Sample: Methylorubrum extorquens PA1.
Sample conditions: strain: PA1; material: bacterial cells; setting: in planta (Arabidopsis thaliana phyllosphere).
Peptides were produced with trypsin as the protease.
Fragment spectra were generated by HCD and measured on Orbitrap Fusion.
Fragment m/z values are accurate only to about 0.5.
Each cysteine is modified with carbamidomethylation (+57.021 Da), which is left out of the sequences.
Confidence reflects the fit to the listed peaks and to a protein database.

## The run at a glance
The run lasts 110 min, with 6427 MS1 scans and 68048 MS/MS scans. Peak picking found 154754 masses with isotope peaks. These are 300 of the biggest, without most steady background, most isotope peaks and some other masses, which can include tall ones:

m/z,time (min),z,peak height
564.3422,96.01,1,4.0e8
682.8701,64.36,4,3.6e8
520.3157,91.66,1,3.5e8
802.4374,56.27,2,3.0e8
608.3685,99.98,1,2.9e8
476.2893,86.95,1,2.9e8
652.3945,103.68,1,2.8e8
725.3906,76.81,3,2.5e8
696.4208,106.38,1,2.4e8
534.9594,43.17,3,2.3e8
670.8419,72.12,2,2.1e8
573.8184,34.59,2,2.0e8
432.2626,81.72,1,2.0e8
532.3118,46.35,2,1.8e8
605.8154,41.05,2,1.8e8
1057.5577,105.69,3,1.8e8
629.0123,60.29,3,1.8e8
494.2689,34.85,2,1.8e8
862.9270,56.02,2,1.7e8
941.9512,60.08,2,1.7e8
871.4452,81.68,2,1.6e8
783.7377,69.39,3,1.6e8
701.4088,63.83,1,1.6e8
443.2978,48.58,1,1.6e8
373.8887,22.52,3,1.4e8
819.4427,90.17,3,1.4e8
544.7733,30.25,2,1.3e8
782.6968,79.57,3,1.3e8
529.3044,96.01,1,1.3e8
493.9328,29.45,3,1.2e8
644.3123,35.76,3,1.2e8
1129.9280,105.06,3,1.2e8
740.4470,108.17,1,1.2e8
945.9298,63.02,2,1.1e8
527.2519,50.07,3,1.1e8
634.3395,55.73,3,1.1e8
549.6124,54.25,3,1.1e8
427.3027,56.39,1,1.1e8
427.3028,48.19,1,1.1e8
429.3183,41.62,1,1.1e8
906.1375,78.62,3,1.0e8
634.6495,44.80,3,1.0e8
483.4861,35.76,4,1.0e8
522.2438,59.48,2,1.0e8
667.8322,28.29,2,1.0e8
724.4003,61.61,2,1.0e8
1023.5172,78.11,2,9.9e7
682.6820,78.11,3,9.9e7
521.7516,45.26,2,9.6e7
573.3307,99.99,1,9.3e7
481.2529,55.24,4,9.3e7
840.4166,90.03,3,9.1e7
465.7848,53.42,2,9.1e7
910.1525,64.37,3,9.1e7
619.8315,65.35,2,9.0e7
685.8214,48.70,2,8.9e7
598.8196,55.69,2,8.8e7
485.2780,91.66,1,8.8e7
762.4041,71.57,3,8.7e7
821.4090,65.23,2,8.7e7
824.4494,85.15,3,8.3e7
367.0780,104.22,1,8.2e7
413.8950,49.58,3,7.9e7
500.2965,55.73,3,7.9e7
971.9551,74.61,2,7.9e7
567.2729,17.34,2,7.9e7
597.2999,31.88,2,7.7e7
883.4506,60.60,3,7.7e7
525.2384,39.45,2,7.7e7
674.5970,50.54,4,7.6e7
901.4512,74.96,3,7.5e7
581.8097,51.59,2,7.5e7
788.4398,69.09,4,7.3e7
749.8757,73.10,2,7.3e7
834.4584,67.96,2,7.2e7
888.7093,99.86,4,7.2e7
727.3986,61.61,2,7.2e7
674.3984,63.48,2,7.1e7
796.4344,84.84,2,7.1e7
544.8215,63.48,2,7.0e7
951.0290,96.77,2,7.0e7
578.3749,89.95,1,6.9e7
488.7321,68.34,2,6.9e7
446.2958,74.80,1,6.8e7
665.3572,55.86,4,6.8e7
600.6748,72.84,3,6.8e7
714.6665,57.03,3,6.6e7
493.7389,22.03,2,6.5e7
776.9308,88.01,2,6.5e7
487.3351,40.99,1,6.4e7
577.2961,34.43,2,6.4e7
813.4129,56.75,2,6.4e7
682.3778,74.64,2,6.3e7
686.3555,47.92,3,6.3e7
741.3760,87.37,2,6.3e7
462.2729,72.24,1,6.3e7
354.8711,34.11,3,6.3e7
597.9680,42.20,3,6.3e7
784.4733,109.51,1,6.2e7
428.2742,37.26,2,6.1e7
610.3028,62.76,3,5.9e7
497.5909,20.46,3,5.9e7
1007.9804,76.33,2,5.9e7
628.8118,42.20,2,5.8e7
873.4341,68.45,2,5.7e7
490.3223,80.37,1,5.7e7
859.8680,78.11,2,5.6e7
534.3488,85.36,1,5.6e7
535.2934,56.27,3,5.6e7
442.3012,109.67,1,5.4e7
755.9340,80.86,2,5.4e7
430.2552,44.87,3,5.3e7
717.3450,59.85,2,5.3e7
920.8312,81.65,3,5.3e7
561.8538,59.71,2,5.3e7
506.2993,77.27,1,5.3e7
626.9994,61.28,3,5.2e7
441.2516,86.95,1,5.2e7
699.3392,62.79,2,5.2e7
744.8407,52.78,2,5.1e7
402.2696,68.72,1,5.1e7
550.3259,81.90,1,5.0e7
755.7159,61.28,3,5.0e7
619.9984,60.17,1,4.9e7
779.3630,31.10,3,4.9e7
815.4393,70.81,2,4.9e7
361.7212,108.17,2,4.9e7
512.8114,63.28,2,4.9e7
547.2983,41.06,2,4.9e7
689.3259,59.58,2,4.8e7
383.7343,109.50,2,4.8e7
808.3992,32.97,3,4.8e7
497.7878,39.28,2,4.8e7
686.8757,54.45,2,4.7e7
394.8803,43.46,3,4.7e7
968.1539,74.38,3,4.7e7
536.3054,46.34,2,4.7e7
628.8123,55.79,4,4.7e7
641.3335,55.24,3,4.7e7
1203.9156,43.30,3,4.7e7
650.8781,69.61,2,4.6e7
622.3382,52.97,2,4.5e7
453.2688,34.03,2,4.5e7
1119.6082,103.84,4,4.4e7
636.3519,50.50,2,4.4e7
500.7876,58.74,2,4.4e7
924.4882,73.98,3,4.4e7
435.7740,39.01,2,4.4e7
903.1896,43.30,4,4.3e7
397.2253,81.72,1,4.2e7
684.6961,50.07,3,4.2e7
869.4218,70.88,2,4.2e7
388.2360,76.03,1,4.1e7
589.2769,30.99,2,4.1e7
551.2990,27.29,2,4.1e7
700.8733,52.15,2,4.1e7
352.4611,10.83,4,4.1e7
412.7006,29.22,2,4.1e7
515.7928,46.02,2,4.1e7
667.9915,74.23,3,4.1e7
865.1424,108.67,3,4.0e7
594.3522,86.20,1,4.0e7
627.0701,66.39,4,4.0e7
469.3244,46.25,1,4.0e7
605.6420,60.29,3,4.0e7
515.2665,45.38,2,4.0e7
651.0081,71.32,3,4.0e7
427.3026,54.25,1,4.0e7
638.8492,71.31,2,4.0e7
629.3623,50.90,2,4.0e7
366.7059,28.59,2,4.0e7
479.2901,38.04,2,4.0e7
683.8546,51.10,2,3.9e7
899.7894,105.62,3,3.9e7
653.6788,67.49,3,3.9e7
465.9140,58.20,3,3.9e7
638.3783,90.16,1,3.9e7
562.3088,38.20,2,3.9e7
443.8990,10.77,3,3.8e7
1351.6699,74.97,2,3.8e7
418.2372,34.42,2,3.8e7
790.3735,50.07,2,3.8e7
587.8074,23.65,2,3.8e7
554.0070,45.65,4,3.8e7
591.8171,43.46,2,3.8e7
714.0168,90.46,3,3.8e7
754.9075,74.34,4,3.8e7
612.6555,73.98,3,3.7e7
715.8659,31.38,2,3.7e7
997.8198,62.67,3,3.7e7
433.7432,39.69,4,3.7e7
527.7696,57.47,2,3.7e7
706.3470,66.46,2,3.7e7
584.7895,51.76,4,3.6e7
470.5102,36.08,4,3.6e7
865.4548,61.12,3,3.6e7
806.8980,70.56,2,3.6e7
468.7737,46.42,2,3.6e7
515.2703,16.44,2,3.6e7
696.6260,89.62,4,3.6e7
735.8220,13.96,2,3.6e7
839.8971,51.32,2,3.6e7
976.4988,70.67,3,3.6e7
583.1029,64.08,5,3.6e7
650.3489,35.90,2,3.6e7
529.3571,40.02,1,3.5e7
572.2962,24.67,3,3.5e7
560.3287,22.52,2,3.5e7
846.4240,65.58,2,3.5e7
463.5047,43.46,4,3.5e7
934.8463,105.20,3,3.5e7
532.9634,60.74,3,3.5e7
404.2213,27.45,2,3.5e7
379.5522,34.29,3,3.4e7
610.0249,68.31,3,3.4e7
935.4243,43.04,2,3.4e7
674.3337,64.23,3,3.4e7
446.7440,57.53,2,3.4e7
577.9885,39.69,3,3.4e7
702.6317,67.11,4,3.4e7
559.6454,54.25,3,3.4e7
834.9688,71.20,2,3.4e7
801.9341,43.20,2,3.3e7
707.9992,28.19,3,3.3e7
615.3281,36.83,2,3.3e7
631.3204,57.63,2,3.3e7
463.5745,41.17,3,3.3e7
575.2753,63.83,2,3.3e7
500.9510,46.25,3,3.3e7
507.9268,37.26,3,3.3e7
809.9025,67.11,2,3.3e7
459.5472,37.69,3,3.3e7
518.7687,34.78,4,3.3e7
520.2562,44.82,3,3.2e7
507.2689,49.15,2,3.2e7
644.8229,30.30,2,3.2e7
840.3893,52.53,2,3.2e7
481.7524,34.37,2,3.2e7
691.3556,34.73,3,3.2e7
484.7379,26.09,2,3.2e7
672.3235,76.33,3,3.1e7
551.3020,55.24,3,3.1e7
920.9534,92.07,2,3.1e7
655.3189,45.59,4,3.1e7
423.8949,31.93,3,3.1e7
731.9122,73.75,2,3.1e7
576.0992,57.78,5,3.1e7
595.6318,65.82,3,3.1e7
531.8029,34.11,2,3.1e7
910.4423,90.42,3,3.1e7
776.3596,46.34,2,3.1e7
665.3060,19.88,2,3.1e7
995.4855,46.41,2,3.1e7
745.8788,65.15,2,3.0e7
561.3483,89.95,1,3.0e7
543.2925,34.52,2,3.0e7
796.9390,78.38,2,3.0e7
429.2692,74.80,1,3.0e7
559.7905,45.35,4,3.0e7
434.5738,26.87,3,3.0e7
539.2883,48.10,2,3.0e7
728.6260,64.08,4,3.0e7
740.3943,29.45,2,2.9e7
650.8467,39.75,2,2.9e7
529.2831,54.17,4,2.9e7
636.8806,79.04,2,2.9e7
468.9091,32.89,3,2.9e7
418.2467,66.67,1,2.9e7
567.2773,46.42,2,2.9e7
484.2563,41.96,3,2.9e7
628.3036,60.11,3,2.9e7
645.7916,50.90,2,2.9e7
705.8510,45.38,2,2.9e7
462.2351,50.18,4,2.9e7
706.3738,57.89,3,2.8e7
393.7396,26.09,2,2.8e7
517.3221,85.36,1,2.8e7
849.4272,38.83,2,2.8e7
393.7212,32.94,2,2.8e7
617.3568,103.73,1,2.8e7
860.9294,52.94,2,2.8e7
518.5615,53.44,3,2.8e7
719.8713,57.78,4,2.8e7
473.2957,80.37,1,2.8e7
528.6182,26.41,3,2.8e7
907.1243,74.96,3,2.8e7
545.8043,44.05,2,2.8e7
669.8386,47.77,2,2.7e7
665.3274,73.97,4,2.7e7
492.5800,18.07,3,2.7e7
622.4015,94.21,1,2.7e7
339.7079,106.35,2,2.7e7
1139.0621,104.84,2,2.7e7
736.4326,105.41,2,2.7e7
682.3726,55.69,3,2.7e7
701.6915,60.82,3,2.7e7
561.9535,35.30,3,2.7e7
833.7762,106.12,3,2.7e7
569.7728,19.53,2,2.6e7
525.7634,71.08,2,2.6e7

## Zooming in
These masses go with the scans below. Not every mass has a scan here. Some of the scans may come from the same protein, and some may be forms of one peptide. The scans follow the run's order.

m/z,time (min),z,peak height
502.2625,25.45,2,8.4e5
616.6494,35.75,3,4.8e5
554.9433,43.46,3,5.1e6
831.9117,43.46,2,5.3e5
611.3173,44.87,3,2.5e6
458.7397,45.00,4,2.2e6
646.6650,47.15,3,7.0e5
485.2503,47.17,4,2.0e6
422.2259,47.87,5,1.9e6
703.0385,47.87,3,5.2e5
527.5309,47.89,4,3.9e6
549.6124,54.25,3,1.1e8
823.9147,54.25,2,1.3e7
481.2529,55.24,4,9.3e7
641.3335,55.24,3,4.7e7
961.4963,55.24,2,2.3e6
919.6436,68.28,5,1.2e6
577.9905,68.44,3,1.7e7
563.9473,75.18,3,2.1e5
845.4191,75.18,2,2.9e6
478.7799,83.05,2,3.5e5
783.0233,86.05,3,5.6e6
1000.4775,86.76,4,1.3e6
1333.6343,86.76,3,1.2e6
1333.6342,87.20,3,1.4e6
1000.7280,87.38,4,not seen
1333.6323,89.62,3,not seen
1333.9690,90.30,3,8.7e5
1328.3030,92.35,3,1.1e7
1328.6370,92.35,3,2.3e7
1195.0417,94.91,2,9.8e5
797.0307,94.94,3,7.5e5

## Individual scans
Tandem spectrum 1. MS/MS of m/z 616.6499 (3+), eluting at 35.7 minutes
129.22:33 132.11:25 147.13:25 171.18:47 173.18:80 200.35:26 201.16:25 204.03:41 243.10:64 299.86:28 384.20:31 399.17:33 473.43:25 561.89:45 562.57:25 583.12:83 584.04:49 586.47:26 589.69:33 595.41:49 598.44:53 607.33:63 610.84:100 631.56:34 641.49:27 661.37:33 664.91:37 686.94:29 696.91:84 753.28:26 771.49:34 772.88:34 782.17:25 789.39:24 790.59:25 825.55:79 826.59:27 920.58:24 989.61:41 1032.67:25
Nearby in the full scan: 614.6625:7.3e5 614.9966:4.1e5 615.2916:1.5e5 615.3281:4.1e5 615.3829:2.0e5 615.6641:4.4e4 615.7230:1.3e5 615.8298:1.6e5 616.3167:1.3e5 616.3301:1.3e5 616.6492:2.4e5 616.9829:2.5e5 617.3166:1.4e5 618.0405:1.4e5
Assigned peaks: y1 at 147.13, y2 at 204.03, y5 at 598.44, y5++ at 299.86, y12++ at 696.91, y13++ at 753.28, y14++ at 782.17, y15++ at 825.55, y16+++ at 583.12, a2 at 171.18, precursor-H2O+++ at 610.84
Suggested sequence: TPSGIIGNVM(ox)TYEHKGK (90%)
Protein: Putative PQQ-linked dehydrogenase (TK0001_4166, A0A2N9ATZ4, Methylorubrum extorquens)

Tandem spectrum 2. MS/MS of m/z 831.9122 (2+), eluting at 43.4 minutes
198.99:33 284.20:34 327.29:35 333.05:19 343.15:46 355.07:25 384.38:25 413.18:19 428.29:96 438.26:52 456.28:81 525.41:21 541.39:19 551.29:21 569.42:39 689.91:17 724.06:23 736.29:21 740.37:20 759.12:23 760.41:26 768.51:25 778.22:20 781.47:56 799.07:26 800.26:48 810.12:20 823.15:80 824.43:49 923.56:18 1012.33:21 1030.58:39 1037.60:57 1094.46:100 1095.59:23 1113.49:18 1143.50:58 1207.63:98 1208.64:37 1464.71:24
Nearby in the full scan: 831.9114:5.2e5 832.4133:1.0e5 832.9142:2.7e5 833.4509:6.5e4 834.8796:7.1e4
Assigned peaks: y2 at 284.20, y3 at 413.18, y6 at 824.43, y7 at 923.56, y8 at 1037.60, y9 at 1094.46, y10 at 1207.63, y13 at 1464.71, y14++ at 781.47, b2 at 198.99, b4 at 343.15, b5 at 456.28, b6 at 569.42, b8 at 740.37, b14++ at 759.12, y13-H2O++ at 724.06, b5-H2O at 438.26, b6-H2O at 551.29, a5 at 428.29, a6 at 541.39, precursor-H2O++ at 823.15, y9 iso1 at 1095.59, y10 iso1 at 1208.64
Suggested sequence: TPSGIIGNVM(ox)TYEHK (99%)
Protein: Putative PQQ-linked dehydrogenase (TK0001_4166, A0A2N9ATZ4, Methylorubrum extorquens)

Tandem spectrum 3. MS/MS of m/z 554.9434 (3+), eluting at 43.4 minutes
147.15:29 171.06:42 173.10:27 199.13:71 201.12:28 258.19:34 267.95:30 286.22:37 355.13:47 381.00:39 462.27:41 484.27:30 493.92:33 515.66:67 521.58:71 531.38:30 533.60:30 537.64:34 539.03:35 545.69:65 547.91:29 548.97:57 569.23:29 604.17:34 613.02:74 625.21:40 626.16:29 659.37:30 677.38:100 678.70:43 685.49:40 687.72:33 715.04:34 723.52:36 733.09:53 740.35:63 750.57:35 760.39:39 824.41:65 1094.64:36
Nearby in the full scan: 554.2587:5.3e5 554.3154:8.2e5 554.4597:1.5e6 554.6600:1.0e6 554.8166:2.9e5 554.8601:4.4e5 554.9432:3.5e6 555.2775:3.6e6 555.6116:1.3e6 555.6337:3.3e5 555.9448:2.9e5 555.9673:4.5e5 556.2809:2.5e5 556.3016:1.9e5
The same neutral mass as scan 2, at another charge and at about the same time. Shared peaks include that scan's b2, b6, b8, y6 and y9.
Assigned peaks: y1 at 147.15, y5 at 677.38, y6 at 824.41, y7++ at 462.27, y9 at 1094.64, y9++ at 547.91, y10++ at 604.17, y13++ at 733.09, y14+++ at 521.58, b2 at 199.13, b3 at 286.22, b6 at 569.23, b8 at 740.35, b10++ at 493.92, a2 at 171.06, a3 at 258.19, precursor-H2O+++ at 548.97
Suggested sequence: TPSGIIGNVM(ox)TYEHK (99%)
Protein: Putative PQQ-linked dehydrogenase (TK0001_4166, A0A2N9ATZ4, Methylorubrum extorquens)

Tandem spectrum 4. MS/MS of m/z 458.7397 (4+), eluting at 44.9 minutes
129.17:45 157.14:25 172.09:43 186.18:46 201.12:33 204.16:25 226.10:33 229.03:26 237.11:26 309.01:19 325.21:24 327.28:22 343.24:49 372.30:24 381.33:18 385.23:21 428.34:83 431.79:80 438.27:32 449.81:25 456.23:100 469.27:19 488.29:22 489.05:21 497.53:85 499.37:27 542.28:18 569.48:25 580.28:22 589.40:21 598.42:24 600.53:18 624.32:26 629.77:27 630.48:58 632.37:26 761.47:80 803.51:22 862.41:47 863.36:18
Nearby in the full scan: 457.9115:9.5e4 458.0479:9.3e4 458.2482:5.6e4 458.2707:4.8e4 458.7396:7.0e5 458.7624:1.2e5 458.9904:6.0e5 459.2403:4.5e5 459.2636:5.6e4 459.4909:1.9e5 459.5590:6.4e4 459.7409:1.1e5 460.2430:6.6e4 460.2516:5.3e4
Against scan 2, the neutral mass is about 169.12 Da heavier. Recurring here: that scan's b4, b5 and b6.
Assigned peaks: y2 at 204.16, y4 at 469.27, y5 at 598.42, y6 at 761.47, y6++ at 381.33, y7 at 862.41, y7++ at 431.79, y11++ at 632.37, b4 at 343.24, b5 at 456.23, b6 at 569.48, y1-H2O at 129.17, y2-H2O at 186.18, y5-H2O at 580.28, y8-H2O++ at 488.29, b4-H2O at 325.21, b5-H2O at 438.27, y8++ or y13+++ at 497.53, y7 iso1 at 863.36
Suggested sequence: TPSGIIGNVMTYEHKGK (99%)
Protein: Putative PQQ-linked dehydrogenase (TK0001_4166, A0A2N9ATZ4, Methylorubrum extorquens)

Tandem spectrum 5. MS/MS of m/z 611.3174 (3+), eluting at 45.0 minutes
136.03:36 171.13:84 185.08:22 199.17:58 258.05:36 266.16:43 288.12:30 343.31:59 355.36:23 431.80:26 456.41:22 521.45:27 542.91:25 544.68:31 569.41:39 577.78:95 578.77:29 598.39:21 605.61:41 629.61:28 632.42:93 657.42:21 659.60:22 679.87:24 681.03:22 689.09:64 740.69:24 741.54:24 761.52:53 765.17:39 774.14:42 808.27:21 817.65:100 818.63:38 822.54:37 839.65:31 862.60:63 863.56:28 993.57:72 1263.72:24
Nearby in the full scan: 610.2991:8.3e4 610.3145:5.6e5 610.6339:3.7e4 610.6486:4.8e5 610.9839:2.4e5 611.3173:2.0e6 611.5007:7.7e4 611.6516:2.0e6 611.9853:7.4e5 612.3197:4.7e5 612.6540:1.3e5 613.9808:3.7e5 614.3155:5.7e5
Same neutral mass as scan 4, in a different charge state and at about the same time. Recurring here: scan 4's b4, b5, b6, y5, y6, y7, y7++ and y11++.
Assigned peaks: y5 at 598.39, y6 at 761.52, y7 at 862.60, y7++ at 431.80, y8 at 993.57, y11 at 1263.72, y11++ at 632.42, y12++ at 689.09, y14++ at 774.14, y15++ at 817.65, y16+++ at 577.78, b2 at 199.17, b4 at 343.31, b5 at 456.41, b6 at 569.41, b8 at 740.69, b9 at 839.65, y12-H2O++ at 679.87, a2 at 171.13, precursor-H2O+++ at 605.61, imm(Y) at 136.03, y7 iso1 at 863.56
Suggested sequence: TPSGIIGNVMTYEHKGK (99%)
Protein: Putative PQQ-linked dehydrogenase (TK0001_4166, A0A2N9ATZ4, Methylorubrum extorquens)

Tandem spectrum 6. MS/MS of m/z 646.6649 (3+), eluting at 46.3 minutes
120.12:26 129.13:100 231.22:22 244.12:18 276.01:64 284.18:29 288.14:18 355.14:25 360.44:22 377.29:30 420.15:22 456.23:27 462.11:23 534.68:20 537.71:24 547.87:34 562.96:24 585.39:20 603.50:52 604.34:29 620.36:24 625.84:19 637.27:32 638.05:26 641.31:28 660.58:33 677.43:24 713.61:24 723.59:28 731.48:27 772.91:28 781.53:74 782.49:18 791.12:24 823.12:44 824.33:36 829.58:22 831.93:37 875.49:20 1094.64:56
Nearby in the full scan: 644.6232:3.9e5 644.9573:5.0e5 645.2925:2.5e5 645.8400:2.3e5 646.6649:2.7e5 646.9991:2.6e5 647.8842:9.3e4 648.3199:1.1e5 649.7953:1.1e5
Against scan 2, this peptide measures about 275.16 Da heavier. Recurring here: scan 2's y2, y9 and y14++. Shifted by that mass: that scan's b5 to 731.48 (b7 here).
Assigned peaks: y2 at 284.18, y5 at 677.43, y9 at 1094.64, y9++ at 547.87, y14++ at 781.53, y15++ at 831.93, b3 at 377.29, b7 at 731.48, y1-H2O at 129.13, y15-H2O++ at 823.12, b4-H2O at 456.23, imm(F) at 120.12
Suggested sequence: FKTPSGIIGNVM(ox)TYEHK (99%)
Protein: Putative PQQ-linked dehydrogenase (TK0001_4166, A0A2N9ATZ4, Methylorubrum extorquens)

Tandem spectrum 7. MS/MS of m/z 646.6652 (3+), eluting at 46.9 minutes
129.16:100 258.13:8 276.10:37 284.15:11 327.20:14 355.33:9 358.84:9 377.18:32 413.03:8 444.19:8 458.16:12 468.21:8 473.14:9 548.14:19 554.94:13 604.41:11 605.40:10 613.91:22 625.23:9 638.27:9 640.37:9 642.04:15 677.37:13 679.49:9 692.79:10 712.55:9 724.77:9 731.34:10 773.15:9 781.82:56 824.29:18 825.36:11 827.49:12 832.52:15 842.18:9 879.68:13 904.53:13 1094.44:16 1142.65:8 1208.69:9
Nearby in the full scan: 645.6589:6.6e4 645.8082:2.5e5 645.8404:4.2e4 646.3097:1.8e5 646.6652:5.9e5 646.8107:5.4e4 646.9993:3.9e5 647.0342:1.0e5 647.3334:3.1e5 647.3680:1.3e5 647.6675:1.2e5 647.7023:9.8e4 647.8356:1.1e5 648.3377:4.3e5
Same precursor as scan 6. The peaks in common include scan 6's b3, b7, y2, y5, y9, y9++ and y14++.
Assigned peaks: y2 at 284.15, y5 at 677.37, y6 at 824.29, y9 at 1094.44, y9++ at 548.14, y10++ at 604.41, y14++ at 781.82, y15+++ at 554.94, b2 at 276.10, b3 at 377.18, b7 at 731.34, y1-H2O at 129.16, b2-H2O at 258.13, y3 or y6++ at 413.03, y6 iso1 at 825.36
Suggested sequence: FKTPSGIIGNVM(ox)TYEHK (99%)
Protein: Putative PQQ-linked dehydrogenase (TK0001_4166, A0A2N9ATZ4, Methylorubrum extorquens)

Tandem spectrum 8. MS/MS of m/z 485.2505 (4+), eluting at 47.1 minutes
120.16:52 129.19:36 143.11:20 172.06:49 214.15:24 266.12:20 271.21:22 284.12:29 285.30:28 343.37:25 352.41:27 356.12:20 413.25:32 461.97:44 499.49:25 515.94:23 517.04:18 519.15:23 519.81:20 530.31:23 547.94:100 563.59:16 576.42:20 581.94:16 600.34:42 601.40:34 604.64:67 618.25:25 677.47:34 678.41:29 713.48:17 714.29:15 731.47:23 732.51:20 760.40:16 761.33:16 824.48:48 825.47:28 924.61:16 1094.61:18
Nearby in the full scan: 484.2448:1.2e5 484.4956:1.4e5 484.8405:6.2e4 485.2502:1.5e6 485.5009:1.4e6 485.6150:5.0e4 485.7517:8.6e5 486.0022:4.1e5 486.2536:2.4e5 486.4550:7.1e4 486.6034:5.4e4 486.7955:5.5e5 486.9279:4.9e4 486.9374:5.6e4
Same neutral mass as scan 6, at another charge. Recurring here: scan 6's b7, y2, y5, y9 and y9++.
Assigned peaks: y2 at 284.12, y3 at 413.25, y4 at 576.42, y5 at 677.47, y6 at 824.48, y8++ at 519.15, y9 at 1094.61, y9++ at 547.94, y10++ at 604.64, b6 at 618.25, b7 at 731.47, y1-H2O at 129.19, y2-H2O at 266.12, b6-H2O at 600.34, b7-H2O at 713.48, b10-H2O++ at 499.49, imm(F) at 120.16, y6 iso1 at 825.47
Suggested sequence: FKTPSGIIGNVM(ox)TYEHK (99%)
Protein: Putative PQQ-linked dehydrogenase (TK0001_4166, A0A2N9ATZ4, Methylorubrum extorquens)

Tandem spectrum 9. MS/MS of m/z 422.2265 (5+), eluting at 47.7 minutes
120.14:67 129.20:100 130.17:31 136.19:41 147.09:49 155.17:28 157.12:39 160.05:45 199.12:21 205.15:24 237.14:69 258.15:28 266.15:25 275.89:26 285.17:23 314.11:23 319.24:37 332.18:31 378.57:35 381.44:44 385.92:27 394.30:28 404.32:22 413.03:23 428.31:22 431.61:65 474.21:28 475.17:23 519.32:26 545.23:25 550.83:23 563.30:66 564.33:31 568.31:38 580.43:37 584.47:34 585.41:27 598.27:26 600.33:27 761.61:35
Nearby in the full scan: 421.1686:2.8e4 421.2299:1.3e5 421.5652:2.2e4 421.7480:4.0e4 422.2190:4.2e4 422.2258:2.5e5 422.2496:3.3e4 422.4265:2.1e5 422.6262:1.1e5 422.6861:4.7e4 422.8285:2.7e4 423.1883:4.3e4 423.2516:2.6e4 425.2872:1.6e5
Relative to scan 5, this peptide measures about 275.17 Da heavier. Shared peaks include that scan's y5 and y6. Shifted by that mass: that scan's b2 to 474.21 (b4 here).
Assigned peaks: y1 at 147.09, y3 at 332.18, y5 at 598.27, y6 at 761.61, y6++ at 381.44, b4 at 474.21, y3-H2O at 314.11, b2-H2O at 258.15, b6-H2O at 600.33, imm(F) at 120.14, imm(Y) at 136.19
Suggested sequence: FKTPSGIIGNVMTYEHKGK (90%)
Protein: Putative PQQ-linked dehydrogenase (TK0001_4166, A0A2N9ATZ4, Methylorubrum extorquens)

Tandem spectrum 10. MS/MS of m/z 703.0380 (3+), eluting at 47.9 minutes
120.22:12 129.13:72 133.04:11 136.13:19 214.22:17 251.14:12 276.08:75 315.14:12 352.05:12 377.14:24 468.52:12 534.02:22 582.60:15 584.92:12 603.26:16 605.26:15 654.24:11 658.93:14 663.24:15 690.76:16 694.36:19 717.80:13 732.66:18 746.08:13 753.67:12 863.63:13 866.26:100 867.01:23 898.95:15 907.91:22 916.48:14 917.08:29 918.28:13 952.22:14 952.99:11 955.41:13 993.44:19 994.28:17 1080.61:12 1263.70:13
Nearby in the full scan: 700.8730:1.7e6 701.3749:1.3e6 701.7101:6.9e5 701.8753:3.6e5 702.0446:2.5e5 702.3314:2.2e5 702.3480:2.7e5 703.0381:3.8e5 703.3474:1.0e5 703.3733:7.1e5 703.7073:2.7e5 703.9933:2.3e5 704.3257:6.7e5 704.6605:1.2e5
Against scan 7, this peptide measures about 169.12 Da heavier. Shared peaks include scan 7's b2 and b3. Moved by the same mass, divided by the ion's charge: scan 7's y6 to 993.44 (y8 here), y9 to 1263.70 (y11 here), y14++ to 866.26 (y16++ here).
Assigned peaks: y8 at 993.44, y11 at 1263.70, y16++ at 866.26, y17++ at 916.48, b2 at 276.08, b3 at 377.14, y1-H2O at 129.13, y3-NH3 at 315.14, y18+++ or b18+++ at 654.24, imm(Y) at 136.13
Suggested sequence: FKTPSGIIGNVMTYEHKGK (90%)
Protein: Putative PQQ-linked dehydrogenase (TK0001_4166, A0A2N9ATZ4, Methylorubrum extorquens)

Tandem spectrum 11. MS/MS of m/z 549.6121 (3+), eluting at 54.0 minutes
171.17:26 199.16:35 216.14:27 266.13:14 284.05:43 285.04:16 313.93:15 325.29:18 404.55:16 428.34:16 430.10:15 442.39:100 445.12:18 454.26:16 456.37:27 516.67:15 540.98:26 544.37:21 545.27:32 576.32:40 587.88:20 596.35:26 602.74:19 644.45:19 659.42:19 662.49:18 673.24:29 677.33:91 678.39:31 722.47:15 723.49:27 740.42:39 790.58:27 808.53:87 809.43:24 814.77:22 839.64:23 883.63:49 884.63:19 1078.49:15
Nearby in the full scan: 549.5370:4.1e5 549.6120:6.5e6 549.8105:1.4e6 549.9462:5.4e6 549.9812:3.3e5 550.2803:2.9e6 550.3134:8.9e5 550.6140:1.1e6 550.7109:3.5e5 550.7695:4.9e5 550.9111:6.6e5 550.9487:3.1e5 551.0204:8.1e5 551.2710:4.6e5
Relative to scan 3, this peptide measures about 15.99 Da lighter. Shared peaks include that scan's b2, b8 and y5. Shifted by that mass, divided by the ion's charge: that scan's y6 to 808.53, y7++ to 454.26, y9 to 1078.49, y10++ to 596.35.
Assigned peaks: y2 at 284.05, y4 at 576.32, y5 at 677.33, y6 at 808.53, y7++ at 454.26, y9 at 1078.49, y10++ at 596.35, b2 at 199.16, b5 at 456.37, b7++ at 313.93, b8 at 740.42, b9 at 839.64, y2-H2O at 266.13, y5-H2O at 659.42, b4-H2O at 325.29, b8-H2O at 722.47, a2 at 171.17, a5 at 428.34, y5 iso1 at 678.39, y6 iso1 at 809.43
Suggested sequence: TPSGIIGNVMTYEHK (99%)
Protein: Putative PQQ-linked dehydrogenase (TK0001_4166, A0A2N9ATZ4, Methylorubrum extorquens)

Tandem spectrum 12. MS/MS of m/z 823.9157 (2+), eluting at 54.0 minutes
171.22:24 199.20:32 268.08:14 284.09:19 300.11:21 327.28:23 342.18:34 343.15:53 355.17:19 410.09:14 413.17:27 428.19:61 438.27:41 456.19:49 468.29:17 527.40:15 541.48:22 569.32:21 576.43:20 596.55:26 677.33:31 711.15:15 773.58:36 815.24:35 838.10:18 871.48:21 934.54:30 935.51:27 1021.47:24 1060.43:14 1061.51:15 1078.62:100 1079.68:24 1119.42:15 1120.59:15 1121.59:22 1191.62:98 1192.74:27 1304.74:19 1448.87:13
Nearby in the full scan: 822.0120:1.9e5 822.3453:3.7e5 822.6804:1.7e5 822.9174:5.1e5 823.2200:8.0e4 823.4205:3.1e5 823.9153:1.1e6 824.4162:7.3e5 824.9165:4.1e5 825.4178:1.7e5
The same neutral mass as scan 11, in a different charge state and at about the same time. Shared peaks include that scan's b2, b5, y2, y4, y5, y9 and y10++.
Assigned peaks: y2 at 284.09, y3 at 413.17, y4 at 576.43, y5 at 677.33, y8 at 1021.47, y9 at 1078.62, y10 at 1191.62, y10++ at 596.55, y11 at 1304.74, y13 at 1448.87, y14++ at 773.58, b2 at 199.20, b4 at 343.15, b5 at 456.19, b6 at 569.32, y9-H2O at 1060.43, y9-NH3 at 1061.51, b3-H2O at 268.08, b5-H2O at 438.27, a2 at 171.22, a5 at 428.19, a6 at 541.48, precursor-H2O++ at 815.24, y9 iso1 at 1079.68, y10 iso1 at 1192.74
Suggested sequence: TPSGIIGNVMTYEHK (99%)
Protein: Putative PQQ-linked dehydrogenase (TK0001_4166, A0A2N9ATZ4, Methylorubrum extorquens)

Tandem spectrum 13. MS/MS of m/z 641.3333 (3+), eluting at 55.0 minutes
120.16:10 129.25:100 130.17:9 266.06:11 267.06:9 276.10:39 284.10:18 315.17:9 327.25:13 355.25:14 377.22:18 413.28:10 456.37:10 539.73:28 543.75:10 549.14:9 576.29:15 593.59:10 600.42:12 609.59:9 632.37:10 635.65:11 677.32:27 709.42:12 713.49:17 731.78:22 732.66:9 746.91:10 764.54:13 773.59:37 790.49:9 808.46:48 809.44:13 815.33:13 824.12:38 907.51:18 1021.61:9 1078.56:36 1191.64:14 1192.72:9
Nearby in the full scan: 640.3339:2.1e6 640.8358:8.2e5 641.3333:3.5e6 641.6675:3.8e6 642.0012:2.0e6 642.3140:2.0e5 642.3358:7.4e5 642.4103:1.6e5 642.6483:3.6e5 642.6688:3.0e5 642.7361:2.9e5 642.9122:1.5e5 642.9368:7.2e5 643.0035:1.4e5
Relative to scan 6, this peptide measures about 15.99 Da lighter. Recurring here: scan 6's b3, y2 and y5. Shifted by that mass, divided by the ion's charge: scan 6's y9 to 1078.56, y9++ to 539.73, y14++ to 773.59, y15++ to 824.12.
Assigned peaks: y2 at 284.10, y3 at 413.28, y4 at 576.29, y5 at 677.32, y6 at 808.46, y7 at 907.51, y8 at 1021.61, y9 at 1078.56, y9++ at 539.73, y10 at 1191.64, y14++ at 773.59, y15++ at 824.12, b2 at 276.10, b3 at 377.22, y1-H2O at 129.25, y14-H2O++ at 764.54, b4-H2O at 456.37, b6-H2O at 600.42, b7-H2O at 713.49, precursor-H2O+++ at 635.65, imm(F) at 120.16, y6 iso1 at 809.44, y10 iso1 at 1192.72
Suggested sequence: FKTPSGIIGNVMTYEHK (99%)
Protein: Putative PQQ-linked dehydrogenase (TK0001_4166, A0A2N9ATZ4, Methylorubrum extorquens)

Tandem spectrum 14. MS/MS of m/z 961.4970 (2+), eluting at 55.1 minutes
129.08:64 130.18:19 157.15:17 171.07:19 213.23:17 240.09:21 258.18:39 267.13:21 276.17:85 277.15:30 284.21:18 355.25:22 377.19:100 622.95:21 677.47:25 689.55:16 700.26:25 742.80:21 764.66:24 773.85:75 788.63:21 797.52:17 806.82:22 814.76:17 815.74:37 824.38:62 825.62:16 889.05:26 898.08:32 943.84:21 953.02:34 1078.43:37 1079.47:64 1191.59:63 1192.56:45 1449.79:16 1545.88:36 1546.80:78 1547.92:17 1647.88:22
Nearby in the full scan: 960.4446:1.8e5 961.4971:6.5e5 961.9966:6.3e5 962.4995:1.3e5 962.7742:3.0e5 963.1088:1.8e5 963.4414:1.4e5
The same neutral mass as scan 13, in a different charge state and at about the same time. Shared peaks include scan 13's b2, b3, y2, y5, y9, y10, y14++ and y15++.
Assigned peaks: y2 at 284.21, y5 at 677.47, y9 at 1078.43, y10 at 1191.59, y14 at 1545.88, y14++ at 773.85, y15++ at 824.38, b2 at 276.17, b3 at 377.19, y1-H2O at 129.08, y2-NH3 at 267.13, y14-H2O++ at 764.66, b2-H2O at 258.18, y10 iso1 at 1192.56
Suggested sequence: FKTPSGIIGNVMTYEHK (90%)
Protein: Putative PQQ-linked dehydrogenase (TK0001_4166, A0A2N9ATZ4, Methylorubrum extorquens)

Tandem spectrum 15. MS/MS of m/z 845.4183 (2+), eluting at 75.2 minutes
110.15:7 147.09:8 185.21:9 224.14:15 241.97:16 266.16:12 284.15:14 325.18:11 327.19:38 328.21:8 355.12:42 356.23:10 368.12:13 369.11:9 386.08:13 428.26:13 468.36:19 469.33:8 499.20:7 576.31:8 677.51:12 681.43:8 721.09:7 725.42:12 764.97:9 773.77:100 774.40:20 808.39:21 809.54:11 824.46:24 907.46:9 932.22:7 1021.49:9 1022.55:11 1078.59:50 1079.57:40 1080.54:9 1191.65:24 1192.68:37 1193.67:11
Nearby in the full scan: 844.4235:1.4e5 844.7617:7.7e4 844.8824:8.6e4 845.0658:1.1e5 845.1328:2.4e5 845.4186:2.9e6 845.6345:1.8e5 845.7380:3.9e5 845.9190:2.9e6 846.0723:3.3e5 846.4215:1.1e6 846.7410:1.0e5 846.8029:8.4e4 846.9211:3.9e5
Compared with scan 12, the neutral mass is about 43.01 Da heavier. Recurring here: that scan's y2, y4, y5, y8, y9, y10 and y14++. Moved by the same mass: that scan's b2 to 241.97, b4 to 386.08, b5 to 499.20.
Assigned peaks: y1 at 147.09, y2 at 284.15, y4 at 576.31, y5 at 677.51, y6 at 808.39, y7 at 907.46, y8 at 1021.49, y9 at 1078.59, y10 at 1191.65, y12++ at 681.43, y14++ at 773.77, b2 at 241.97, b4 at 386.08, b5 at 499.20, y2-H2O at 266.16, b2-H2O at 224.14, b4-H2O at 368.12, imm(H) at 110.15, y6 iso1 at 809.54, y9 iso1 at 1079.57
Suggested sequence: (carb)-TPSGIIGNVMTYEHK (90%)
Protein: Putative PQQ-linked dehydrogenase (TK0001_4166, A0A2N9ATZ4, Methylorubrum extorquens)

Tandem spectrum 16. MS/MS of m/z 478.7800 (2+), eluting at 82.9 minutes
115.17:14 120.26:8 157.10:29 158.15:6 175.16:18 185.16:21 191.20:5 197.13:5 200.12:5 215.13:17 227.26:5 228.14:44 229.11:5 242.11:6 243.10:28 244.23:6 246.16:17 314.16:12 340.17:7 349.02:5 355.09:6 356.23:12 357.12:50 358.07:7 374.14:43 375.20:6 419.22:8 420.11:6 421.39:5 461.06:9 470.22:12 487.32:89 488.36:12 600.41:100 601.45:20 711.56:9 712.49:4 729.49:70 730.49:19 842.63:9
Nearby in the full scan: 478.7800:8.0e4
Assigned peaks: y1 at 175.16, y2 at 246.16, y4 at 488.36, y5 at 601.45, y7 at 842.63, b2 at 243.10, b3 at 356.23, b6 at 711.56, y1-H2O at 157.10, y2-H2O at 228.14, a2 at 215.13, b6 iso1 at 712.49
Suggested sequence: NQLLEIAR (99%)
Protein: Chemotaxis protein CheA (KEC54_08825, A0AAX3WJD4, Methylorubrum extorquens)

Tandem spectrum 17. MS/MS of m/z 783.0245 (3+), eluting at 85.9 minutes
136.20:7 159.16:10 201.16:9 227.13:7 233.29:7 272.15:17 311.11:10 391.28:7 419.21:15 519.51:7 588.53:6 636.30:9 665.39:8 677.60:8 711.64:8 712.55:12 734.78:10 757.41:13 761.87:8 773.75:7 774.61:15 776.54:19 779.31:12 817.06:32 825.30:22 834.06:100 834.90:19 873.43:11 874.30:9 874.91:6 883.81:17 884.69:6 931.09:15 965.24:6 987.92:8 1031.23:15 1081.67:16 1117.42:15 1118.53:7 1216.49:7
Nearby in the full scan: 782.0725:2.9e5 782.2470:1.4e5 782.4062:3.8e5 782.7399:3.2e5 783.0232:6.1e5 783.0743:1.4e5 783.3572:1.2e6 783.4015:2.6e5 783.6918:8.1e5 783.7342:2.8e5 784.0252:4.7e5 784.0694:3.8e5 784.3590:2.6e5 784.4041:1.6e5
Assigned peaks: no ion series assigned
Suggested sequence: no reliable match

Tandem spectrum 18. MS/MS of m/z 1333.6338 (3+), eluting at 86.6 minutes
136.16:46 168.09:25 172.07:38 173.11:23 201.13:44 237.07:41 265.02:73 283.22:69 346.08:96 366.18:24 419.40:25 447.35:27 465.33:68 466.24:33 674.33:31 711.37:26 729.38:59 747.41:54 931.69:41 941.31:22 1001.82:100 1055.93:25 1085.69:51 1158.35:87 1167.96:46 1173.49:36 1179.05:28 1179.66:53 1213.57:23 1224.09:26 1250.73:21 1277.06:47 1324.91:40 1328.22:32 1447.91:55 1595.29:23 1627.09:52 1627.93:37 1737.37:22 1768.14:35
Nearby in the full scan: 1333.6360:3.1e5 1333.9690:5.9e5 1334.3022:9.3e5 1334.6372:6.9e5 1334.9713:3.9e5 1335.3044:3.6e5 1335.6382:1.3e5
Assigned peaks: y6 at 674.33, y8 at 931.69, y19++ at 1001.82, y21++ at 1085.69, y31++ at 1627.09, y34++ at 1768.14, y34+++ at 1179.05, b2 at 201.13, b4 at 465.33, b7 at 747.41, b4-H2O at 447.35, b7-H2O at 729.38, imm(Y) at 136.16
Suggested sequence: VTYTPGQPYVGATLSMYPAPGSHGGM(ox)GNFIAWDNLQGK (60%) or anything else (40%)
Protein: Putative PQQ-linked dehydrogenase (TK0001_4166, A0A2N9ATZ4, Methylorubrum extorquens), if the peptide is right

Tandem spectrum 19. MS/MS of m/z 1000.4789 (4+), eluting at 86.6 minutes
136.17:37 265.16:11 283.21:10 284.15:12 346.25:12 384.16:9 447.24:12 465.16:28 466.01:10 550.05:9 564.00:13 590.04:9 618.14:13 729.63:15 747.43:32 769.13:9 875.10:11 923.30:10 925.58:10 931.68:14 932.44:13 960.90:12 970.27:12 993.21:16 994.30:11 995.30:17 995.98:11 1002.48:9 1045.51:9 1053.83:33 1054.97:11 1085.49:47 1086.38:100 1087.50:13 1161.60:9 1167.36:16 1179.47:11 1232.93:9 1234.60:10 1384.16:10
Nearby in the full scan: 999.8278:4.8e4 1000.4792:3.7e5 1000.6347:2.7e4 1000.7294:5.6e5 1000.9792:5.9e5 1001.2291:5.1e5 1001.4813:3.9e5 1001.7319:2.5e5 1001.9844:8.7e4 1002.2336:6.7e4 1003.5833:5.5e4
Assigned peaks: y8 at 931.68, y21++ at 1085.49, y22++ at 1167.36, y23++ at 1232.93, b4 at 465.16, b7 at 747.43, b12 at 1234.60, b12++ at 618.14, b3-H2O at 346.25, b4-H2O at 447.24, precursor-H2O++++ at 995.98, imm(Y) at 136.17, b4 iso1 at 466.01
Suggested sequence: VTYTPGQPYVGATLSMYPAPGSHGGM(ox)GNFIAWDNLQGK (55%) or anything else (45%)
Protein: Putative PQQ-linked dehydrogenase (TK0001_4166, A0A2N9ATZ4, Methylorubrum extorquens), if the peptide is right

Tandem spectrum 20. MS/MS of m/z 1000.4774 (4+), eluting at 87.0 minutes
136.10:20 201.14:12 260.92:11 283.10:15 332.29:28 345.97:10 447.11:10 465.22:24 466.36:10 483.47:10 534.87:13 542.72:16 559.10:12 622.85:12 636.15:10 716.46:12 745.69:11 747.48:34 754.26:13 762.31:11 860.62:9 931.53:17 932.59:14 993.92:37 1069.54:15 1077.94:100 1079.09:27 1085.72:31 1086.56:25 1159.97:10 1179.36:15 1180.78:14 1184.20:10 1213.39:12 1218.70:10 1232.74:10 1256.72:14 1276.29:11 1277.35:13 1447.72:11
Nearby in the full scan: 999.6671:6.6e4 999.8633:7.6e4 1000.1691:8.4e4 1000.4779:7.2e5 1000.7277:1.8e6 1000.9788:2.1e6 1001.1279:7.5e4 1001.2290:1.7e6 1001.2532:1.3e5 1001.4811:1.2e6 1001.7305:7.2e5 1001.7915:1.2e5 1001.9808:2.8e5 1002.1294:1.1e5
Assigned peaks: y3 at 332.29, y7 at 860.62, y8 at 931.53, y19++ at 993.92, y21++ at 1077.94, y23++ at 1232.74, y24++ at 1276.29, b2 at 201.14, b4 at 465.22, b7 at 747.48, imm(Y) at 136.10, b4 iso1 at 466.36
Suggested sequence: VTYTPGQPYVGATLSM(ox)YPAPGSHGGMGNFIAWDNLQGK (85%) or anything else (15%)
Protein: Putative PQQ-linked dehydrogenase (TK0001_4166, A0A2N9ATZ4, Methylorubrum extorquens)

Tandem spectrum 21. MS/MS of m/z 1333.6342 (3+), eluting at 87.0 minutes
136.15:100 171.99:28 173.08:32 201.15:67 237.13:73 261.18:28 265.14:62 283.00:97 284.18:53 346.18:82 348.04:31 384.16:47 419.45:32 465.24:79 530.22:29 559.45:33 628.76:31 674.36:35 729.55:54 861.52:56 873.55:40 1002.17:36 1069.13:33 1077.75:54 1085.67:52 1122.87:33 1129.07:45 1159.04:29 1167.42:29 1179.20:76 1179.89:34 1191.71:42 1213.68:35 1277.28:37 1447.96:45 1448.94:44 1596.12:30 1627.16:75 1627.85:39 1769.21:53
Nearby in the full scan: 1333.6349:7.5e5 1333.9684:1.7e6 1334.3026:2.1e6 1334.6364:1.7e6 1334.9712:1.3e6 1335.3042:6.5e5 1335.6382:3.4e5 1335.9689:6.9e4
Assigned peaks: y5 at 559.45, y6 at 674.36, y10 at 1191.71, y21++ at 1077.75, y22++ at 1159.04, y31++ at 1627.16, y34+++ at 1179.20, b2 at 201.15, b4 at 465.24, b3-H2O at 346.18, a2 at 173.08, imm(Y) at 136.15
Suggested sequence: VTYTPGQPYVGATLSM(ox)YPAPGSHGGMGNFIAWDNLQGK (35%) or VTYTPGQPYVGATLSMYPAPGSHGGM(ox)GNFIAWDNLQGK (20%) or anything else (45%)
Same sequence; the site is what is uncertain.
Protein: Putative PQQ-linked dehydrogenase (TK0001_4166, A0A2N9ATZ4, Methylorubrum extorquens), if the peptide is right

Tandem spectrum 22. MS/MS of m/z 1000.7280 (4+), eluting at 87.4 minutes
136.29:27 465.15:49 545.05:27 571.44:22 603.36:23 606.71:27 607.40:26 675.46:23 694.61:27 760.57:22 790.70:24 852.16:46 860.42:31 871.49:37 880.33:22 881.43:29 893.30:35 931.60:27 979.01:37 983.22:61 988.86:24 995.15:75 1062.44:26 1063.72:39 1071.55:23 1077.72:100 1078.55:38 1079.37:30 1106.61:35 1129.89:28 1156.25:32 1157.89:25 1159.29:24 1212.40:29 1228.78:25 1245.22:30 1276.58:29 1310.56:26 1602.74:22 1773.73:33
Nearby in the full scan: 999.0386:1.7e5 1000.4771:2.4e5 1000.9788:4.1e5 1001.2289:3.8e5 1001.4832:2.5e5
Assigned peaks: y7 at 860.42, y8 at 931.60, b4 at 465.15, b10 at 1106.61, b26-H2O++ or b26-NH3++ at 1310.56, imm(Y) at 136.29
Suggested sequence: VTYTPGQPYVGATLSMYPAPGSHGGM(ox)GNFIAWDNLQGK isolated at M+1 (20%) or VTYTPGQPYVGATLSM(ox)YPAPGSHGGMGN(deam)FIAWDNLQGK (15%) or anything else (65%)
Protein: Putative PQQ-linked dehydrogenase (TK0001_4166, A0A2N9ATZ4, Methylorubrum extorquens), if the peptide is right

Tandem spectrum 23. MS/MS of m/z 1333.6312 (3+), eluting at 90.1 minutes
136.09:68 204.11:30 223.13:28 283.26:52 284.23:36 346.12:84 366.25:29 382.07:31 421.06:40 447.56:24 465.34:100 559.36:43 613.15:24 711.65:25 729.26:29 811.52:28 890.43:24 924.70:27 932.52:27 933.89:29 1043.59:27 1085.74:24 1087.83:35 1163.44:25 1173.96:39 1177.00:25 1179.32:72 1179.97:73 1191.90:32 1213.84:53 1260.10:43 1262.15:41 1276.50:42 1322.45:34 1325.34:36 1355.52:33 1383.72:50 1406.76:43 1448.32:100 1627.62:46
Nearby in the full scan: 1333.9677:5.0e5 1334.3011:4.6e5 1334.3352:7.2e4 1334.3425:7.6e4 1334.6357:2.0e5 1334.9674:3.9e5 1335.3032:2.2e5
Assigned peaks: y2 at 204.11, y4++ at 223.13, y5 at 559.36, y10 at 1191.90, y17++ at 924.70, y21++ at 1085.74, y24++ at 1276.50, y34+++ at 1179.32, b4 at 465.34, b11 at 1163.44, b3-H2O at 346.12, b7-H2O at 729.26, imm(Y) at 136.09
Suggested sequence: VTYTPGQPYVGATLSMYPAPGSHGGM(ox)GNFIAWDNLQGK (55%) or anything else (45%)
Protein: Putative PQQ-linked dehydrogenase (TK0001_4166, A0A2N9ATZ4, Methylorubrum extorquens), if the peptide is right

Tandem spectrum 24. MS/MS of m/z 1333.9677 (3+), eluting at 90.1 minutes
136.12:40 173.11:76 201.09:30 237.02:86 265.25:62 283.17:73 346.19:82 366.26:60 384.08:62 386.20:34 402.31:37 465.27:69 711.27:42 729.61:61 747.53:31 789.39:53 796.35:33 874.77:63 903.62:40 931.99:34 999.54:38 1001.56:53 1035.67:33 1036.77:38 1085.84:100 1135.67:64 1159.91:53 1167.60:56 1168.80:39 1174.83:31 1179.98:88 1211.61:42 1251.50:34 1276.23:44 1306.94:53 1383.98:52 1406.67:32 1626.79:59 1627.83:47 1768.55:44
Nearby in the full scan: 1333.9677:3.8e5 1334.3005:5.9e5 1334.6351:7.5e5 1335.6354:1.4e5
Assigned peaks: y19++ at 1001.56, y20++ at 1036.77, y21++ at 1085.84, y24++ at 1276.23, y31++ at 1626.79, b2 at 201.09, b4 at 465.27, b7 at 747.53, b19++ at 999.54, b3-H2O at 346.19, a2 at 173.11, imm(Y) at 136.12
Suggested sequence: VTYTPGQPYVGATLSMYPAPGSHGGM(ox)GNFIAWDNLQGK isolated at M+1 (45%) or VTYTPGQPYVGATLSMYPAPGSHGGM(ox)GNFIAWDN(deam)LQGK (5%) or anything else (50%)
Protein: Putative PQQ-linked dehydrogenase (TK0001_4166, A0A2N9ATZ4, Methylorubrum extorquens), if the peptide is right

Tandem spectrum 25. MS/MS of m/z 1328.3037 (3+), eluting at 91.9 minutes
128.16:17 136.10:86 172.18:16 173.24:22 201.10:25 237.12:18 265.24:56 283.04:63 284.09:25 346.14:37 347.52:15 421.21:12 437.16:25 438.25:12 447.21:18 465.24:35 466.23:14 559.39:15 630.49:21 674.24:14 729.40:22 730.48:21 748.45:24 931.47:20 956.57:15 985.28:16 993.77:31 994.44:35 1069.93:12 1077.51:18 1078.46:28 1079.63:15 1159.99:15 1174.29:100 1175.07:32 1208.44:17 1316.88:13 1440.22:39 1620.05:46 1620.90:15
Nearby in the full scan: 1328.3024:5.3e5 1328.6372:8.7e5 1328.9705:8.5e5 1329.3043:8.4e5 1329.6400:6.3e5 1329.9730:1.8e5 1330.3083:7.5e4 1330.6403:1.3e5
Against scan 20, this peptide measures about 15.99 Da lighter. Recurring here: scan 20's b2, b4, y8, y19++ and y21++.
Assigned peaks: y5 at 559.39, y6 at 674.24, y8 at 931.47, y19++ at 993.77, y21++ at 1077.51, b2 at 201.10, b4 at 465.24, b3-H2O at 346.14, b4-H2O at 447.21, b7-H2O at 729.40, a2 at 173.24, a4 at 437.16, b24-H2O++ or b24-NH3++ at 1208.44, imm(Y) at 136.10, b4 iso1 at 466.23
Suggested sequence: VTYTPGQPYVGATLSMYPAPGSHGGMGNFIAWDNLQGK (60%) or anything else (40%)
Protein: Putative PQQ-linked dehydrogenase (TK0001_4166, A0A2N9ATZ4, Methylorubrum extorquens), if the peptide is right

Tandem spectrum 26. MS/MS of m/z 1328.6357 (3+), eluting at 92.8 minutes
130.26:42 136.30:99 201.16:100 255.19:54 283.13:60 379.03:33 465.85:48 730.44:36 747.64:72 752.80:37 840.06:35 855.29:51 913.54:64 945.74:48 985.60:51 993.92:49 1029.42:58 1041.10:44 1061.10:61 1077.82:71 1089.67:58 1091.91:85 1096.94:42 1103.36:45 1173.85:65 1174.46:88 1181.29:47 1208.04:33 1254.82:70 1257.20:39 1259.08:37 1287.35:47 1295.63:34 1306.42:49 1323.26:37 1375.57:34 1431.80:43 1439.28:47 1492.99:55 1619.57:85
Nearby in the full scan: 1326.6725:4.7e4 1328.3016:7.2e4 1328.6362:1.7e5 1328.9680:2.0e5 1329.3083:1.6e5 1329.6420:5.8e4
Assigned peaks: no ion series assigned
Suggested sequence: none found

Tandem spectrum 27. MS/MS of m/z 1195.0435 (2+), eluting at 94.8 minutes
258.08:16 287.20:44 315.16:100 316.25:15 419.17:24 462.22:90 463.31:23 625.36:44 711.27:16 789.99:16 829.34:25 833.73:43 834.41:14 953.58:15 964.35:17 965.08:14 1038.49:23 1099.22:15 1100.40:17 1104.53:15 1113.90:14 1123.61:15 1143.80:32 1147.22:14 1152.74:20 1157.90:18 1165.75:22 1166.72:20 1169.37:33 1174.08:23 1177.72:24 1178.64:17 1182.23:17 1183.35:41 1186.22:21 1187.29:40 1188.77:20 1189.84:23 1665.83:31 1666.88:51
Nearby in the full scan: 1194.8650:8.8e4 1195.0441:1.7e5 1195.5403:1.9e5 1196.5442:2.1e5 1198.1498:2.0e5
Assigned peaks: y3 at 419.17, y5 at 711.27, y13 at 1665.83, y13++ at 833.73, y15++ at 964.35, b3 at 315.16, b4 at 462.22, b5 at 625.36, y8-NH3 at 1100.40, a3 at 287.20, precursor-H2O++ at 1186.22, b4 iso1 at 463.31
Suggested sequence: (carb)-TGLFYVPTNHVCMDYEPFR (40%) or anything else (60%)
Protein: Putative PQQ-linked dehydrogenase (TK0001_4166, A0A2N9ATZ4, Methylorubrum extorquens), if the peptide is right

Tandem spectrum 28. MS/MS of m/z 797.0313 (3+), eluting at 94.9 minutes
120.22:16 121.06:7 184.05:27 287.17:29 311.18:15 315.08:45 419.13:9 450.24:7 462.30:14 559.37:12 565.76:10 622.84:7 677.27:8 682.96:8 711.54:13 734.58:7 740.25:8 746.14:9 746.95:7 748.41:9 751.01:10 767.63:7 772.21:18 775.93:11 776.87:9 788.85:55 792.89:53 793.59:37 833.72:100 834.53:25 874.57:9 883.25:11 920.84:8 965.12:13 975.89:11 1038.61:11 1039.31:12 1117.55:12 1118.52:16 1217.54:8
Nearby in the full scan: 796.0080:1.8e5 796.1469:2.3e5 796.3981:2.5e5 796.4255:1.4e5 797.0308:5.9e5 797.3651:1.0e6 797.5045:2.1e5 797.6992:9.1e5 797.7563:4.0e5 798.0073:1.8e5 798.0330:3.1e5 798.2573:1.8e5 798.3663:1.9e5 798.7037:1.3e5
Assigned peaks: y3 at 419.13, y5 at 711.54, y8 at 1117.55, y8++ at 559.37, y10++ at 677.27, y11++ at 734.58, y13++ at 833.72, y14++ at 883.25, b3 at 315.08, b4 at 462.30, y12-H2O++ at 775.93, b2-H2O at 184.05, a3 at 287.17, a7 at 793.59, imm(F) at 120.22
Suggested sequence: (carb)-TGLFYVPTNHVCMDYEPFR (90%)
Protein: Putative PQQ-linked dehydrogenase (TK0001_4166, A0A2N9ATZ4, Methylorubrum extorquens)

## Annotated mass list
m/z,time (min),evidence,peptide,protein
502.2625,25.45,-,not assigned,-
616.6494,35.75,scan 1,TPSGIIGNVM(ox)TYEHKGK,Putative PQQ-linked dehydrogenase (A0A2N9ATZ4)
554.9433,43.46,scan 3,TPSGIIGNVM(ox)TYEHK,Putative PQQ-linked dehydrogenase (A0A2N9ATZ4)
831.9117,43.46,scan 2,TPSGIIGNVM(ox)TYEHK,Putative PQQ-linked dehydrogenase (A0A2N9ATZ4)
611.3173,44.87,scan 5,TPSGIIGNVMTYEHKGK,Putative PQQ-linked dehydrogenase (A0A2N9ATZ4)
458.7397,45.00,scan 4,TPSGIIGNVMTYEHKGK,Putative PQQ-linked dehydrogenase (A0A2N9ATZ4)
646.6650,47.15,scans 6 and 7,FKTPSGIIGNVM(ox)TYEHK,Putative PQQ-linked dehydrogenase (A0A2N9ATZ4)
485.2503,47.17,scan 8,FKTPSGIIGNVM(ox)TYEHK,Putative PQQ-linked dehydrogenase (A0A2N9ATZ4)
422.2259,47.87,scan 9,FKTPSGIIGNVMTYEHKGK,Putative PQQ-linked dehydrogenase (A0A2N9ATZ4)
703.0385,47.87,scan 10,FKTPSGIIGNVMTYEHKGK,Putative PQQ-linked dehydrogenase (A0A2N9ATZ4)
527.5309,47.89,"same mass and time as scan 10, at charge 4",FKTPSGIIGNVMTYEHKGK,Putative PQQ-linked dehydrogenase (A0A2N9ATZ4)
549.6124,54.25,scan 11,TPSGIIGNVMTYEHK,Putative PQQ-linked dehydrogenase (A0A2N9ATZ4)
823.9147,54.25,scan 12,TPSGIIGNVMTYEHK,Putative PQQ-linked dehydrogenase (A0A2N9ATZ4)
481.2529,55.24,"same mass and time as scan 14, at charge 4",FKTPSGIIGNVMTYEHK,Putative PQQ-linked dehydrogenase (A0A2N9ATZ4)
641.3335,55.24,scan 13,FKTPSGIIGNVMTYEHK,Putative PQQ-linked dehydrogenase (A0A2N9ATZ4)
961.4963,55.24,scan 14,FKTPSGIIGNVMTYEHK,Putative PQQ-linked dehydrogenase (A0A2N9ATZ4)
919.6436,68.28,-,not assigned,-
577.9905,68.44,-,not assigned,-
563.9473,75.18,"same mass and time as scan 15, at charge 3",(carb)-TPSGIIGNVMTYEHK,Putative PQQ-linked dehydrogenase (A0A2N9ATZ4)
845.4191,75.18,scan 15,(carb)-TPSGIIGNVMTYEHK,Putative PQQ-linked dehydrogenase (A0A2N9ATZ4)
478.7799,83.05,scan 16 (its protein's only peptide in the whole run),NQLLEIAR,Chemotaxis protein CheA (A0AAX3WJD4) (rests on one peptide)
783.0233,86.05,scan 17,not assigned,-
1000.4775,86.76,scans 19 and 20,VTYTPGQPYVGATLSM(ox)YPAPGSHGGMGNFIAWDNLQGK,Putative PQQ-linked dehydrogenase (A0A2N9ATZ4)
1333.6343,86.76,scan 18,VTYTPGQPYVGATLSMYPAPGSHGGM(ox)GNFIAWDNLQGK (uncertain),"Putative PQQ-linked dehydrogenase (A0A2N9ATZ4), if the peptide is right"
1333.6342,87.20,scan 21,VTYTPGQPYVGATLSM(ox)YPAPGSHGGMGNFIAWDNLQGK (only a guess),"Putative PQQ-linked dehydrogenase (A0A2N9ATZ4), if the peptide is right"
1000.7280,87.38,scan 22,VTYTPGQPYVGATLSMYPAPGSHGGM(ox)GNFIAWDNLQGK isolated at M+1 (only a guess),"Putative PQQ-linked dehydrogenase (A0A2N9ATZ4), if the peptide is right"
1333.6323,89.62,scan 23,VTYTPGQPYVGATLSMYPAPGSHGGM(ox)GNFIAWDNLQGK (uncertain),"Putative PQQ-linked dehydrogenase (A0A2N9ATZ4), if the peptide is right"
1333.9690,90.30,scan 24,VTYTPGQPYVGATLSMYPAPGSHGGM(ox)GNFIAWDNLQGK isolated at M+1 (only a guess),"Putative PQQ-linked dehydrogenase (A0A2N9ATZ4), if the peptide is right"
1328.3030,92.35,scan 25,VTYTPGQPYVGATLSMYPAPGSHGGMGNFIAWDNLQGK (uncertain),"Putative PQQ-linked dehydrogenase (A0A2N9ATZ4), if the peptide is right"
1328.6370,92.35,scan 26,not assigned,-
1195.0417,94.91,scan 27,(carb)-TGLFYVPTNHVCMDYEPFR (only a guess),"Putative PQQ-linked dehydrogenase (A0A2N9ATZ4), if the peptide is right"
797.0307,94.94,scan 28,(carb)-TGLFYVPTNHVCMDYEPFR,Putative PQQ-linked dehydrogenase (A0A2N9ATZ4)

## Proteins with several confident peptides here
- Scans 1, 2, 3, 4, 5, 6, 7, 8, 9, 10, 11, 12, 13, 14, 15, 20 and 28: 6 peptides of Putative PQQ-linked dehydrogenase (TK0001_4166, A0A2N9ATZ4, Methylorubrum extorquens). These scans cover residues 431-487 and 533-551 of its 606 residues. Scans 18, 19, 21, 22, 23, 24, 25 and 27 may belong here too.